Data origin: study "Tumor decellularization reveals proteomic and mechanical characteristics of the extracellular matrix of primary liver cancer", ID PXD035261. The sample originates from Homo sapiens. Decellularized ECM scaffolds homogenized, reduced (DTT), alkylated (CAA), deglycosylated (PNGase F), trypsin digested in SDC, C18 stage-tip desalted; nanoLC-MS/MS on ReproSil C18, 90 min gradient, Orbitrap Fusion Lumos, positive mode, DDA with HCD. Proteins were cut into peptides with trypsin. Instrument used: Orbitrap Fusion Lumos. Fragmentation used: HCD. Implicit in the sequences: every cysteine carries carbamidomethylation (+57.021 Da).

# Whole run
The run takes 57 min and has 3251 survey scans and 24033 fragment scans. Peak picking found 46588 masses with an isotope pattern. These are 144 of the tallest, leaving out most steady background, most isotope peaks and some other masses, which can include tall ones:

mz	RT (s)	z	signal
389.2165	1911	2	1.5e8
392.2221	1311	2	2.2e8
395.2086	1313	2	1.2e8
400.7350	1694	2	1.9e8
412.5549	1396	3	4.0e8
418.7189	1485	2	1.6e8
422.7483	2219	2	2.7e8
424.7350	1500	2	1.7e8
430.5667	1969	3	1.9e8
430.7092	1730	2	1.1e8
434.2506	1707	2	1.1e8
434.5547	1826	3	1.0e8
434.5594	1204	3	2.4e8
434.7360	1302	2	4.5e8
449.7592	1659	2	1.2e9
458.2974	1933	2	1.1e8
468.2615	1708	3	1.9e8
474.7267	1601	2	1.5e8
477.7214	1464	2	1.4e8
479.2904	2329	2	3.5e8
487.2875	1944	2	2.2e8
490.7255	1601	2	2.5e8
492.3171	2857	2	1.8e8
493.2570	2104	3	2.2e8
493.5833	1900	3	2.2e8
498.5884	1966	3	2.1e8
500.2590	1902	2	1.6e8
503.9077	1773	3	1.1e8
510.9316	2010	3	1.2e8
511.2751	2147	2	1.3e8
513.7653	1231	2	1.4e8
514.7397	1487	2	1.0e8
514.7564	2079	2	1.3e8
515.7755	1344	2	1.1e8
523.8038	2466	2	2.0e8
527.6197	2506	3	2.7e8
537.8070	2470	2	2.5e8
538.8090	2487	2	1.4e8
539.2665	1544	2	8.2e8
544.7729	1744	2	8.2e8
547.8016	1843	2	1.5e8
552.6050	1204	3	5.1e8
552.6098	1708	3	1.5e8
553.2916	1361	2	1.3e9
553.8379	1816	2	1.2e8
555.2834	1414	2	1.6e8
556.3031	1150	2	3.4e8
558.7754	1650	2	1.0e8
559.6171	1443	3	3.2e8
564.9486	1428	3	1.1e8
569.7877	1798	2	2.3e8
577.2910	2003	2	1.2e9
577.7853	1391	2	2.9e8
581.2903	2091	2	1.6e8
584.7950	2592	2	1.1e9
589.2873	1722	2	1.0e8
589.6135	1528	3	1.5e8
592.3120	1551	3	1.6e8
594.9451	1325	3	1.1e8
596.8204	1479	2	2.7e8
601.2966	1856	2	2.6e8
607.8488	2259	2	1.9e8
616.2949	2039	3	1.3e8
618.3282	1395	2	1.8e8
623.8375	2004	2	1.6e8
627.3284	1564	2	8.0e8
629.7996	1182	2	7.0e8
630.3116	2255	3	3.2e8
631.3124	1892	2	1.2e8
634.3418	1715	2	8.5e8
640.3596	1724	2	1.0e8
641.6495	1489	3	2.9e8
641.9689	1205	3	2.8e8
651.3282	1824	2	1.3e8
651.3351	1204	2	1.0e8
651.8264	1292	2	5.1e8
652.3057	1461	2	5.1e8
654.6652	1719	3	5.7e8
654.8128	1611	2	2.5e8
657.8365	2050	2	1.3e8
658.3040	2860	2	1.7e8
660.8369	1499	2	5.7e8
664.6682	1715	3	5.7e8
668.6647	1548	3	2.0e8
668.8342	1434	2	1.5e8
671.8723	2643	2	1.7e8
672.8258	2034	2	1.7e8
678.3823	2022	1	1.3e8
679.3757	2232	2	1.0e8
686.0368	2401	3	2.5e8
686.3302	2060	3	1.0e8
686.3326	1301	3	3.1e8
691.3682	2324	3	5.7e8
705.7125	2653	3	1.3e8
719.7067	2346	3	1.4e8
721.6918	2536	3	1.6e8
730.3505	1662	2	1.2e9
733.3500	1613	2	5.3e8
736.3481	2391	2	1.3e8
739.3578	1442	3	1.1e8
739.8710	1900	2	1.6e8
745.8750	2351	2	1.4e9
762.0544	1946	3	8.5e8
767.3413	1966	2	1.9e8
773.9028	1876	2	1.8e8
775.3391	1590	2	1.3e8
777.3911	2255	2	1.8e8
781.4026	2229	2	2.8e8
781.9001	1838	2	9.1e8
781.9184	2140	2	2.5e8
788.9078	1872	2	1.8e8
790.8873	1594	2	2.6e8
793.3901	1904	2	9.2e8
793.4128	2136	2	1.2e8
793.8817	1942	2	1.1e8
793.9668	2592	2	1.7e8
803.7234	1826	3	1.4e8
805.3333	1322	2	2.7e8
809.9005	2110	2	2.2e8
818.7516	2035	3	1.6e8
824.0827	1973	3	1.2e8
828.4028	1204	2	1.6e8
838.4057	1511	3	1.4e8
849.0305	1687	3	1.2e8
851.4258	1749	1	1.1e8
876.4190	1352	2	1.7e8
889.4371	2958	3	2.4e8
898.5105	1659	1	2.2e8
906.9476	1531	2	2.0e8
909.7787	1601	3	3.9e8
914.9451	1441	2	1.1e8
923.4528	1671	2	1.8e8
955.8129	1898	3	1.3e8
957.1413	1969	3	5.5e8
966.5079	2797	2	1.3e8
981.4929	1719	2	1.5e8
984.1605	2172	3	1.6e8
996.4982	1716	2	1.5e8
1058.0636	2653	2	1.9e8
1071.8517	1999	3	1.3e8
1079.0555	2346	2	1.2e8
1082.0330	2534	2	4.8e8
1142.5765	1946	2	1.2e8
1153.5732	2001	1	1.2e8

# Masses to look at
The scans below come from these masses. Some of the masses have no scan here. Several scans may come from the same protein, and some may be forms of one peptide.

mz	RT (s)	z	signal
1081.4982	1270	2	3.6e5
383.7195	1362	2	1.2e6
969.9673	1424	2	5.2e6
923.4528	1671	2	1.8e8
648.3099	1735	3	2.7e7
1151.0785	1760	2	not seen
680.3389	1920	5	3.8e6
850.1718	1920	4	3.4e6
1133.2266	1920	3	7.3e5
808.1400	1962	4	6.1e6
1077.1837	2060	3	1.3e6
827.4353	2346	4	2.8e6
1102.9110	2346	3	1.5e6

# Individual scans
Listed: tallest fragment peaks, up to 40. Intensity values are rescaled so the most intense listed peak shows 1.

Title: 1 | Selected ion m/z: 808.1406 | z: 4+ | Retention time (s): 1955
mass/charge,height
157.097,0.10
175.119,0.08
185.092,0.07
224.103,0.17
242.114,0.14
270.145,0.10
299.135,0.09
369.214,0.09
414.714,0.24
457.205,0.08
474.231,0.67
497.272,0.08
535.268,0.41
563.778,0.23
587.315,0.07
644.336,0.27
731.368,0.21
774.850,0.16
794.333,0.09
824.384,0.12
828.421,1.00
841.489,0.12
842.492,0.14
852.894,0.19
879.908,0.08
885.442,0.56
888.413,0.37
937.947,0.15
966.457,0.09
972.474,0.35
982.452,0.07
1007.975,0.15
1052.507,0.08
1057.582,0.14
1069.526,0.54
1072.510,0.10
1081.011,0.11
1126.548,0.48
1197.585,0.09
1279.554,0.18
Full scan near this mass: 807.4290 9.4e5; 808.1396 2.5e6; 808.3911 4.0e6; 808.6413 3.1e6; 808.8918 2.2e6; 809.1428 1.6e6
Best hit: GPSGP[Oxidation]P[Oxidation]GPDGNKGEP[Oxidation]GVVGAVGTAGPSGPSGLP[Oxidation]GER - 35% or GPSGPP[Oxidation]GP[Oxidation]DGNKGEP[Oxidation]GVVGAVGTAGPSGPSGLP[Oxidation]GER - 35%
The doubt is over which residue is modified.
Interpreted peaks (top candidate):
y1: 175.119
y4: 474.231
y5: 587.315
y6: 644.336
y7: 731.368
y8: 828.421
y8(2+): 414.714
y9: 885.442
y10: 972.474
y11: 1069.526
y11(2+): 535.268
y12: 1126.548
y12(2+): 563.778
y13: 1197.585
b3: 242.114
b4: 299.135
b9: 794.333
b14: 1279.554
b17(2+): 774.850
b18(2+): 824.384
b19(2+): 852.894
b20(2+): 888.413
b21(2+): 937.947
b22(2+): 966.457
b24(2+): 1052.507
b25(2+): 1081.011
y4-NH3: 457.205
b3-H2O: 224.103
b20-NH3(2+): 879.908
b23-H2O(2+): 1007.975
int. GV: 157.097
int. PS: 185.092
int. P[Oxidation]GV: 270.145
int. P[Oxidation]GVV: 369.214
int. P[Oxidation]GVVGA: 497.272

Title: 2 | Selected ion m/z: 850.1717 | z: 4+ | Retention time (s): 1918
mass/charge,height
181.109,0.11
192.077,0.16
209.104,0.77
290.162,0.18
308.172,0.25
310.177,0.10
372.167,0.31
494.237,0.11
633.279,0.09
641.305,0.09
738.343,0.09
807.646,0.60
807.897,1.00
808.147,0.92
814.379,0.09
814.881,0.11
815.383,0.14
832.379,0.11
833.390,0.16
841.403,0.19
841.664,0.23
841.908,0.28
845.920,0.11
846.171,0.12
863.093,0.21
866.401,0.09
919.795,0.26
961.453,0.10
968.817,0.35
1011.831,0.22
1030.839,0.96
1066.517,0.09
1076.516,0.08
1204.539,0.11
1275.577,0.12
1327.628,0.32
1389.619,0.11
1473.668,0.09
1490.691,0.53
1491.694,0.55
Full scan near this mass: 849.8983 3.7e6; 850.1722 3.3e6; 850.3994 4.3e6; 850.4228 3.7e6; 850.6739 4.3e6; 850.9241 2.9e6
Best hit: GLHGEFGLP[Oxidation]GPAGPRGERGPP[Oxidation]GESGAAGP[Oxidation]TGPIGSR - 5% or GLHGEFGLP[Oxidation]GPAGPRGERGPP[Oxidation]GESGAAGPTGP[Oxidation]IGSR - 5% or GLHGEFGLP[Oxidation]GP[Oxidation]AGPRGERGPP[Oxidation]GESGAAGPTGPIGSR - 5% or GLHGEFGLP[Oxidation]GPAGP[Oxidation]RGERGPP[Oxidation]GESGAAGPTGPIGSR - 5%
The doubt is over which residue is modified.
Interpreted peaks (top candidate):
y28(3+): 863.093
y30(3+): 919.795
y31(3+): 968.817
y32(3+): 1011.831
y33(3+): 1030.839
y34(3+): 1076.516
y34(4+): 807.646
b3: 308.172
b5: 494.237
b6: 641.305
y21-NH3(2+): 961.453
b3-H2O: 290.162
precursor-NH3(4+): 845.920
y34(4+) isotope: 807.897
y34(4+) 2nd isotope: 808.147
precursor-NH3(4+) isotope: 846.171

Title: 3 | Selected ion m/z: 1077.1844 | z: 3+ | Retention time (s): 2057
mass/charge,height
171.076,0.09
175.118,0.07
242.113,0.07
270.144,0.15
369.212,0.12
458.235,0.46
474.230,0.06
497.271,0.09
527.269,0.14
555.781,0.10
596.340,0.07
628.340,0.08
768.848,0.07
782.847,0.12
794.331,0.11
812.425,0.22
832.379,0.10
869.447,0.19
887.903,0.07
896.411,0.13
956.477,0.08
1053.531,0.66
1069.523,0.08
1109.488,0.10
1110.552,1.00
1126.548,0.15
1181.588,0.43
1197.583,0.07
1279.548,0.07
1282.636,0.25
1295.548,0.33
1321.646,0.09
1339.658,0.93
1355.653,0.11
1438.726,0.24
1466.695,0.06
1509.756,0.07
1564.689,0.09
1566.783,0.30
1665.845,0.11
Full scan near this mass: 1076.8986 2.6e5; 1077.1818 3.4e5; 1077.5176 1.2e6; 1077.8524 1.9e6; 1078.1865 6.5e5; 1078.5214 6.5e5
Best hit: GPSGP[Oxidation]P[Oxidation]GP[Oxidation]DGNKGEP[Oxidation]GVVGAVGTAGPSGPSGLPGER - 20% or GP[Oxidation]SGP[Oxidation]P[Oxidation]GPDGNKGEP[Oxidation]GVVGAVGTAGPSGPSGLPGER - 15% or GP[Oxidation]SGPP[Oxidation]GP[Oxidation]DGNKGEP[Oxidation]GVVGAVGTAGPSGPSGLPGER - 15%
The doubt is over which residue is modified.
Interpreted peaks (top candidate):
y1: 175.118
y4: 458.235
y6: 628.340
y8: 812.425
y9: 869.447
y10: 956.477
y11: 1053.531
y11(2+): 527.269
y12: 1110.552
y12(2+): 555.781
y13: 1181.588
y14: 1282.636
y15: 1339.658
y16: 1438.726
y17: 1509.756
y18: 1566.783
y19: 1665.845
b3: 242.113
b12: 1109.488
b14: 1295.548
b17: 1564.689
b17(2+): 782.847
b18(2+): 832.379
b20(2+): 896.411
y15-H2O: 1321.646
b20-NH3(2+): 887.903
int. GP[Oxidation]: 171.076
int. P[Oxidation]GV: 270.144
int. P[Oxidation]GVV: 369.212
int. P[Oxidation]GVVGA: 497.271

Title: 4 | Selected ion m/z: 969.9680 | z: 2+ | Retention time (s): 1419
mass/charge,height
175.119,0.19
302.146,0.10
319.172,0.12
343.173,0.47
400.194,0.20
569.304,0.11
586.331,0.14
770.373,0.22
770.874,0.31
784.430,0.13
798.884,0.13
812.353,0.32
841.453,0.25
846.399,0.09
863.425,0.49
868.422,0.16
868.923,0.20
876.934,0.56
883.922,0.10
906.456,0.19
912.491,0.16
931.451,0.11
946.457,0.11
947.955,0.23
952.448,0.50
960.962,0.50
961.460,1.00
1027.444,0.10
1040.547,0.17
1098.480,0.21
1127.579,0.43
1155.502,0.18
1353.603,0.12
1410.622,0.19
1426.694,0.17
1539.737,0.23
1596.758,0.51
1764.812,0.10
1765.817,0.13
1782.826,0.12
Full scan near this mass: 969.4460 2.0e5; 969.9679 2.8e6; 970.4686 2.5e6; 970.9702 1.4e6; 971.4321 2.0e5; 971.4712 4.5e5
Best hit: GERGP[Oxidation]P[Oxidation]GESGAAGPTGPIGSR - 75%
Interpreted peaks:
y1: 175.119
y3: 319.172
y6: 586.331
y8: 784.430
y9: 841.453
y10: 912.491
y12: 1040.547
y13: 1127.579
y16: 1426.694
y17: 1539.737
y17(2+): 770.373
y18: 1596.758
y18(2+): 798.884
y19(2+): 876.934
b3: 343.173
b4: 400.194
b8: 812.353
b11: 1027.444
b12: 1098.480
b13: 1155.502
b15: 1353.603
b16: 1410.622
b20: 1764.812
y3-NH3: 302.146
y6-NH3: 569.304
y19-NH3(2+): 868.422
precursor-H2O(2+): 960.962
precursor-NH3(2+): 961.460
y17(2+) isotope: 770.874
y19-NH3(2+) isotope: 868.923
b20 isotope: 1765.817

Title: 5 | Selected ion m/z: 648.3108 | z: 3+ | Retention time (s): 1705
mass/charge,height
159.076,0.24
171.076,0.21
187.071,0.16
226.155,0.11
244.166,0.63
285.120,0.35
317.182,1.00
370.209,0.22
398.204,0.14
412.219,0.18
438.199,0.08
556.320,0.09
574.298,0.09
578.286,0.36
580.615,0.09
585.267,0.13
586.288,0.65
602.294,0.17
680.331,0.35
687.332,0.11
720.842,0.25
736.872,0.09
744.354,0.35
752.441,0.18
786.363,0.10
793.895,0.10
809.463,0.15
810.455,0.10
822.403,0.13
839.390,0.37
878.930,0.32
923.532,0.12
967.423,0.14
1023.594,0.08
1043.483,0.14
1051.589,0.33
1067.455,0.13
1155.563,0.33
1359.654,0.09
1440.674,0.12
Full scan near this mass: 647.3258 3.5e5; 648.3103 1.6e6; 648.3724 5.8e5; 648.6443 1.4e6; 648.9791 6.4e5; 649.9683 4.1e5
Best hit: GEP[Oxidation]GNIGFP[Oxidation]GP[Oxidation]KGPTGDP[Oxidation]GK - 40%
Interpreted peaks:
y3: 317.182
y7: 687.332
y8: 744.354
y12: 1155.563
y12(2+): 578.286
y14: 1359.654
y14(2+): 680.331
y15(2+): 736.872
y16(2+): 793.895
y17(2+): 822.403
y18(2+): 878.930
y18(3+): 586.288
b2: 187.071
a2: 159.076
int. P[Oxidation]G: 171.076
int. P[Oxidation]GN: 285.120
int. P[Oxidation]GNI: 398.204
int. P[Oxidation]GP[Oxidation]K: 412.219
int. P[Oxidation]GNIGF: 602.294

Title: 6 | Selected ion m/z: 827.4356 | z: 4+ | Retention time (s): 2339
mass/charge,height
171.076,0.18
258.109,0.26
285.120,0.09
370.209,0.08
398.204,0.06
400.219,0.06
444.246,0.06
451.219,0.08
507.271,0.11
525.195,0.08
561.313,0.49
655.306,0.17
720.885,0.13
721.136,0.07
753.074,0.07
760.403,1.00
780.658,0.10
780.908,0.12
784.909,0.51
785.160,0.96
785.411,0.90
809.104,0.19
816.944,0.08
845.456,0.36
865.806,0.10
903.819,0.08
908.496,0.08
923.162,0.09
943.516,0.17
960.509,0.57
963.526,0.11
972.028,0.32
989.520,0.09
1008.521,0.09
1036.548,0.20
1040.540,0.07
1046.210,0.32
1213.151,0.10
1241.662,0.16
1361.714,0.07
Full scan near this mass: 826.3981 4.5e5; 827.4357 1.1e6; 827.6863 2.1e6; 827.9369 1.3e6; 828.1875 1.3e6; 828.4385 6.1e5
Best hit: GLP[Oxidation]GSP[Oxidation]GNIGPAGKEGPVGLP[Oxidation]GIDGRP[Oxidation]GPIGPAGAR - 30%
Interpreted peaks:
y10: 908.496
y12(2+): 561.313
y16(2+): 760.403
y16(3+): 507.271
y17(2+): 816.944
y18(2+): 845.456
y20(2+): 943.516
y21(2+): 972.028
y22(2+): 1036.548
y24(3+): 753.074
y26(2+): 1213.151
y26(3+): 809.104
y27(2+): 1241.662
y28(3+): 865.806
y29(3+): 903.819
y31(3+): 960.509
y32(3+): 989.520
y33(3+): 1008.521
y34(3+): 1046.210
y34(4+): 784.909
int. P[Oxidation]G: 171.076
int. P[Oxidation]GS: 258.109
int. P[Oxidation]GN: 285.120
int. P[Oxidation]GNI: 398.204
y34(4+) isotope: 785.160
y34(4+) 2nd isotope: 785.411

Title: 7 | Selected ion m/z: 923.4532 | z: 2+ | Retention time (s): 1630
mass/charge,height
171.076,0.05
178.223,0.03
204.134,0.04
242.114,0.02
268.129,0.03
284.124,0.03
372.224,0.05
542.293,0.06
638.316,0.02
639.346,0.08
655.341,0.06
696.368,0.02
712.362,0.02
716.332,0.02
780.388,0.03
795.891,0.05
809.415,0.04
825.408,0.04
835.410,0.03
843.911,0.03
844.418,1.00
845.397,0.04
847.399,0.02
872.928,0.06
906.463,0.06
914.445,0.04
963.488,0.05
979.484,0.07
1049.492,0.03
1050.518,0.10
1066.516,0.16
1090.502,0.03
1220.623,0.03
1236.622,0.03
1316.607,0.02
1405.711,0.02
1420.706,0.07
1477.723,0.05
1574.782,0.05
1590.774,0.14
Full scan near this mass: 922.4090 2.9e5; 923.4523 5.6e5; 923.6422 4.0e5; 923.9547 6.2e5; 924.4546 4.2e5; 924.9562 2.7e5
Best hit: TGPP[Oxidation]GPSGISGPP[Oxidation]GP[Oxidation]P[Oxidation]GPAGK - 45% or TGPP[Oxidation]GPSGISGP[Oxidation]P[Oxidation]GPP[Oxidation]GPAGK - 20%
The doubt is over which residue is modified.
Interpreted peaks (top candidate):
y2: 204.134
y4: 372.224
y6: 542.293
y7: 655.341
y8: 712.362
y9: 825.408
y11: 979.484
y12: 1066.516
y14: 1236.622
y16: 1420.706
y17: 1477.723
y18: 1590.774
y18(2+): 795.891
y19(2+): 844.418
y20(2+): 872.928
b9: 780.388
y7-NH3: 638.316
y12-NH3: 1049.492
y19-H2O(2+): 835.410
precursor-H2O(2+): 914.445
int. P[Oxidation]G: 171.076
int. GPS: 242.114
int. GPP[Oxidation]: 268.129
int. P[Oxidation]GP[Oxidation]: 284.124

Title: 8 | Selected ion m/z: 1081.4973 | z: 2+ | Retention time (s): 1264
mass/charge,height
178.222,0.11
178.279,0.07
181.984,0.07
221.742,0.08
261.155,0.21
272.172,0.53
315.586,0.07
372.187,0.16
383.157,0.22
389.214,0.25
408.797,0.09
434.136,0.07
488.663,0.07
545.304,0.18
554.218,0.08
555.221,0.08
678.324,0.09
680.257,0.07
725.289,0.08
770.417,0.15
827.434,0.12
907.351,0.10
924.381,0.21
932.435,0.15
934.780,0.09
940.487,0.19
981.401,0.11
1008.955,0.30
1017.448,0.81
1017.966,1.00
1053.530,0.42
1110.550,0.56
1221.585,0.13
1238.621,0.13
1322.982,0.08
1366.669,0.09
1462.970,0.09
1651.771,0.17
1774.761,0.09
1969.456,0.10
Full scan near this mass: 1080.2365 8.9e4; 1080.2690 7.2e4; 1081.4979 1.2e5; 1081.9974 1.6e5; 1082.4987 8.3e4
Best hit: GAP[Oxidation]GPDGNNGAQGP[Oxidation]P[Oxidation]GPQGVQGGK - 70%
Interpreted peaks:
y3: 261.155
y4: 389.214
y6: 545.304
y8: 770.417
y9: 827.434
y10: 940.487
y11: 1053.530
y12: 1110.550
y13: 1238.621
y15: 1366.669
y18: 1651.771
y20(2+): 932.435
b11: 924.381
y4-NH3: 372.187
y13-NH3: 1221.585
y22-NH3(2+): 1008.955
b11-NH3: 907.351
int. P[Oxidation]GPD: 383.157
int. P[Oxidation]GPDGN: 554.218

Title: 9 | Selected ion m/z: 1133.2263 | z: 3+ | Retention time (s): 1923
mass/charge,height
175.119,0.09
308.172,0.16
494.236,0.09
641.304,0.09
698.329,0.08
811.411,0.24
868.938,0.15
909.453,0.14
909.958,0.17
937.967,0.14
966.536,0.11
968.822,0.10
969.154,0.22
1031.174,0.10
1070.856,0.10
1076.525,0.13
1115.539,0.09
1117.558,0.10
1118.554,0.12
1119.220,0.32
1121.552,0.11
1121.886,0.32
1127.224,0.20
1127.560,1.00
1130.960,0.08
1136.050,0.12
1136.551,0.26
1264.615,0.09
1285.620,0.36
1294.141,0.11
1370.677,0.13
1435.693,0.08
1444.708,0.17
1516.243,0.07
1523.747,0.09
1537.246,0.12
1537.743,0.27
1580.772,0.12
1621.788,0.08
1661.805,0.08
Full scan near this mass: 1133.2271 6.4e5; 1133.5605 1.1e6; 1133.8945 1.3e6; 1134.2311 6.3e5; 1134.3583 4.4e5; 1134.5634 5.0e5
Best hit: GLHGEFGLP[Oxidation]GP[Oxidation]AGPRGERGPP[Oxidation]GESGAAGPTGPIGSR - 15% or GLHGEFGLP[Oxidation]GPAGP[Oxidation]RGERGPP[Oxidation]GESGAAGPTGPIGSR - 15%
The doubt is over which residue is modified.
Interpreted peaks (top candidate):
y1: 175.119
y17: 1523.747
y18: 1580.772
y19(2+): 868.938
y28(2+): 1294.141
b3: 308.172
b5: 494.236
b6: 641.304
b7: 698.329
b8: 811.411
b17: 1661.805
b18(2+): 909.453
b19(2+): 937.967
b23(2+): 1136.050
y28-NH3(2+): 1285.620
y30-NH3(2+): 1370.677
y33-NH3(2+): 1537.246
b11-H2O: 1076.525
precursor-H2O(3+): 1127.224
b18(2+) isotope: 909.958
b23(2+) isotope: 1136.551
y33-NH3(2+) isotope: 1537.743

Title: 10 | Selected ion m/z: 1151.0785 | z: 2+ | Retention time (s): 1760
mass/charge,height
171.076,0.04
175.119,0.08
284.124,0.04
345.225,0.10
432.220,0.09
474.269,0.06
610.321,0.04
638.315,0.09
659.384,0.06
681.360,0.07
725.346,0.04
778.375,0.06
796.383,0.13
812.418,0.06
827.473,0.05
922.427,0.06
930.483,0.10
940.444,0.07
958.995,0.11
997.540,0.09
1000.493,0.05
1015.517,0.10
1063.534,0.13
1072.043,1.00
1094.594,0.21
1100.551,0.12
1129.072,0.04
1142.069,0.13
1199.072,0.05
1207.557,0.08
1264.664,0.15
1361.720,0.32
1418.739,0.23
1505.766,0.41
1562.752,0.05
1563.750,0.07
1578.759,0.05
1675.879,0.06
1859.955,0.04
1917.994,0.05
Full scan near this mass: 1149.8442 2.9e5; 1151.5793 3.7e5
Best hit: TGP[Oxidation]P[Oxidation]GPSGISGPP[Oxidation]GPP[Oxidation]GPAGKEGLR - 75%
Interpreted peaks:
y1: 175.119
y3: 345.225
y4: 474.269
y6: 659.384
y8: 827.473
y10: 997.540
y11: 1094.594
y13: 1264.664
y14: 1361.720
y14(2+): 681.360
y15: 1418.739
y16: 1505.766
y18: 1675.879
y20: 1859.955
y20(2+): 930.483
y21(2+): 958.995
y22(2+): 1015.517
y23(2+): 1072.043
y24(2+): 1100.551
b9: 796.383
b11: 940.444
b14: 1207.557
y23-NH3(2+): 1063.534
b9-H2O: 778.375
b11-H2O: 922.427
precursor-H2O(2+): 1142.069
int. GP[Oxidation]: 171.076
int. GP[Oxidation]P[Oxidation]: 284.124

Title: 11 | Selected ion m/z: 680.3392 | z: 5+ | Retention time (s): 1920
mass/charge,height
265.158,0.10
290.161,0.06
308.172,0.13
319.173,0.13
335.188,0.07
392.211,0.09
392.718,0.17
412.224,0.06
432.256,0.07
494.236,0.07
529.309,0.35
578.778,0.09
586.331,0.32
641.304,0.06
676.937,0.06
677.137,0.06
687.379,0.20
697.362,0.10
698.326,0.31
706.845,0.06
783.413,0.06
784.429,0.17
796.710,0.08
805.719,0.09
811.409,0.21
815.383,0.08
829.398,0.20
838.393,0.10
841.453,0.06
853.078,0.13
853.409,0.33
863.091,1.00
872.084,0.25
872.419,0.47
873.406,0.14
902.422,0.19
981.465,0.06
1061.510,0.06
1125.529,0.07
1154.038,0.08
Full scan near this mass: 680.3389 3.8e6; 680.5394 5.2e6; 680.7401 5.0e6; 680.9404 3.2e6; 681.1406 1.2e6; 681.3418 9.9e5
Best hit: GLHGEFGLP[Oxidation]GPAGP[Oxidation]RGERGPP[Oxidation]GESGAAGPTGPIGSR - 10% or GLHGEFGLP[Oxidation]GPAGPRGERGP[Oxidation]P[Oxidation]GESGAAGPTGPIGSR - 10% or GLHGEFGLP[Oxidation]GP[Oxidation]AGPRGERGPP[Oxidation]GESGAAGPTGPIGSR - 10%
The doubt is over which residue is modified.
Interpreted peaks (top candidate):
y3: 319.173
y4: 432.256
y5: 529.309
y5(2+): 265.158
y6: 586.331
y7: 687.379
y8: 784.429
y8(2+): 392.718
y9: 841.453
y28(3+): 863.091
b3: 308.172
b5: 494.236
b6: 641.304
b7: 698.326
b8: 811.409
b25(3+): 805.719
b26(3+): 829.398
b27(3+): 853.078
b28(3+): 872.084
y7-H2O(2+): 335.188
y9-H2O(2+): 412.224
b3-H2O: 290.161
a8: 783.413
precursor-NH3(5+): 676.937
precursor-NH3(5+) isotope: 677.137
b27(3+) isotope: 853.409
b28(3+) isotope: 872.419

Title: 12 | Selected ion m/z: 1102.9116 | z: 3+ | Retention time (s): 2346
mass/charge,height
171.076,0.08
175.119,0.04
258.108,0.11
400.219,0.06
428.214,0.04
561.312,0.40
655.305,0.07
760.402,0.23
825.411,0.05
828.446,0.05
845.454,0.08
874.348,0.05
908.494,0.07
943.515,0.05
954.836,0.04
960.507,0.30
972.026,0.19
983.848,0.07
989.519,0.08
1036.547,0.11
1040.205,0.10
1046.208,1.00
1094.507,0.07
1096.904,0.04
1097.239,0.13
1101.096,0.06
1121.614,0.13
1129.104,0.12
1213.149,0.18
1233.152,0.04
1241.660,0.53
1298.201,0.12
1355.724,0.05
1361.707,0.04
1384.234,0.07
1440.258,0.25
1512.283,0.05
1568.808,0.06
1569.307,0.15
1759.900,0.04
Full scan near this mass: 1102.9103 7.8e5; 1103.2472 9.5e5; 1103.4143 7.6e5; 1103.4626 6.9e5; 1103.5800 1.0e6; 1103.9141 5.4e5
Best hit: GLP[Oxidation]GSP[Oxidation]GNIGPAGKEGPVGLP[Oxidation]GIDGRP[Oxidation]GPIGPAGAR - 35%
Interpreted peaks:
y1: 175.119
y10: 908.494
y12: 1121.614
y12(2+): 561.312
y16(2+): 760.402
y18(2+): 845.454
y20(2+): 943.515
y21(2+): 972.026
y22(2+): 1036.547
y24(2+): 1129.104
y26(2+): 1213.149
y27(2+): 1241.660
y28(2+): 1298.201
y31(2+): 1440.258
y33(2+): 1512.283
y34(2+): 1568.808
y34(3+): 1046.208
b5: 428.214
b9: 825.411
y27-NH3(2+): 1233.152
a5: 400.219
precursor-H2O(3+): 1096.904
precursor-NH3(3+): 1097.239
int. P[Oxidation]G: 171.076
int. P[Oxidation]GS: 258.108
y34(2+) isotope: 1569.307

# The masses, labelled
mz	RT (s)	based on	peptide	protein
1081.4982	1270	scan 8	GAP[Oxidation]GPDGNNGAQGP[Oxidation]P[Oxidation]GPQGVQGGK (uncertain)	COL1A2, if the peptide is right
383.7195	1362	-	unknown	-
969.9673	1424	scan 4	GERGP[Oxidation]P[Oxidation]GESGAAGPTGPIGSR (uncertain)	COL1A2, if the peptide is right
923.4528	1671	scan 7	TGPP[Oxidation]GPSGISGPP[Oxidation]GP[Oxidation]P[Oxidation]GPAGK (only a guess)	COL1A2, if the peptide is right
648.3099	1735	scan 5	GEP[Oxidation]GNIGFP[Oxidation]GP[Oxidation]KGPTGDP[Oxidation]GK (only a guess)	COL1A2, if the peptide is right
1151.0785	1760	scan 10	TGP[Oxidation]P[Oxidation]GPSGISGPP[Oxidation]GPP[Oxidation]GPAGKEGLR (uncertain)	COL1A2, if the peptide is right
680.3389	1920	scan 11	GLHGEFGLP[Oxidation]GPAGP[Oxidation]RGERGPP[Oxidation]GESGAAGPTGPIGSR (only a guess)	COL1A2, if the peptide is right
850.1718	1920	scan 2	GLHGEFGLP[Oxidation]GPAGPRGERGPP[Oxidation]GESGAAGP[Oxidation]TGPIGSR (only a guess)	COL1A2, if the peptide is right
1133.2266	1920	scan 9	GLHGEFGLP[Oxidation]GP[Oxidation]AGPRGERGPP[Oxidation]GESGAAGPTGPIGSR (only a guess)	COL1A2, if the peptide is right
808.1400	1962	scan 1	GPSGP[Oxidation]P[Oxidation]GPDGNKGEP[Oxidation]GVVGAVGTAGPSGPSGLP[Oxidation]GER (only a guess)	COL1A2, if the peptide is right
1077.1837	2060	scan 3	GPSGP[Oxidation]P[Oxidation]GP[Oxidation]DGNKGEP[Oxidation]GVVGAVGTAGPSGPSGLPGER (only a guess)	COL1A2, if the peptide is right
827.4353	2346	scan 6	GLP[Oxidation]GSP[Oxidation]GNIGPAGKEGPVGLP[Oxidation]GIDGRP[Oxidation]GPIGPAGAR (only a guess)	COL1A2, if the peptide is right
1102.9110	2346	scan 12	GLP[Oxidation]GSP[Oxidation]GNIGPAGKEGPVGLP[Oxidation]GIDGRP[Oxidation]GPIGPAGAR (only a guess)	COL1A2, if the peptide is right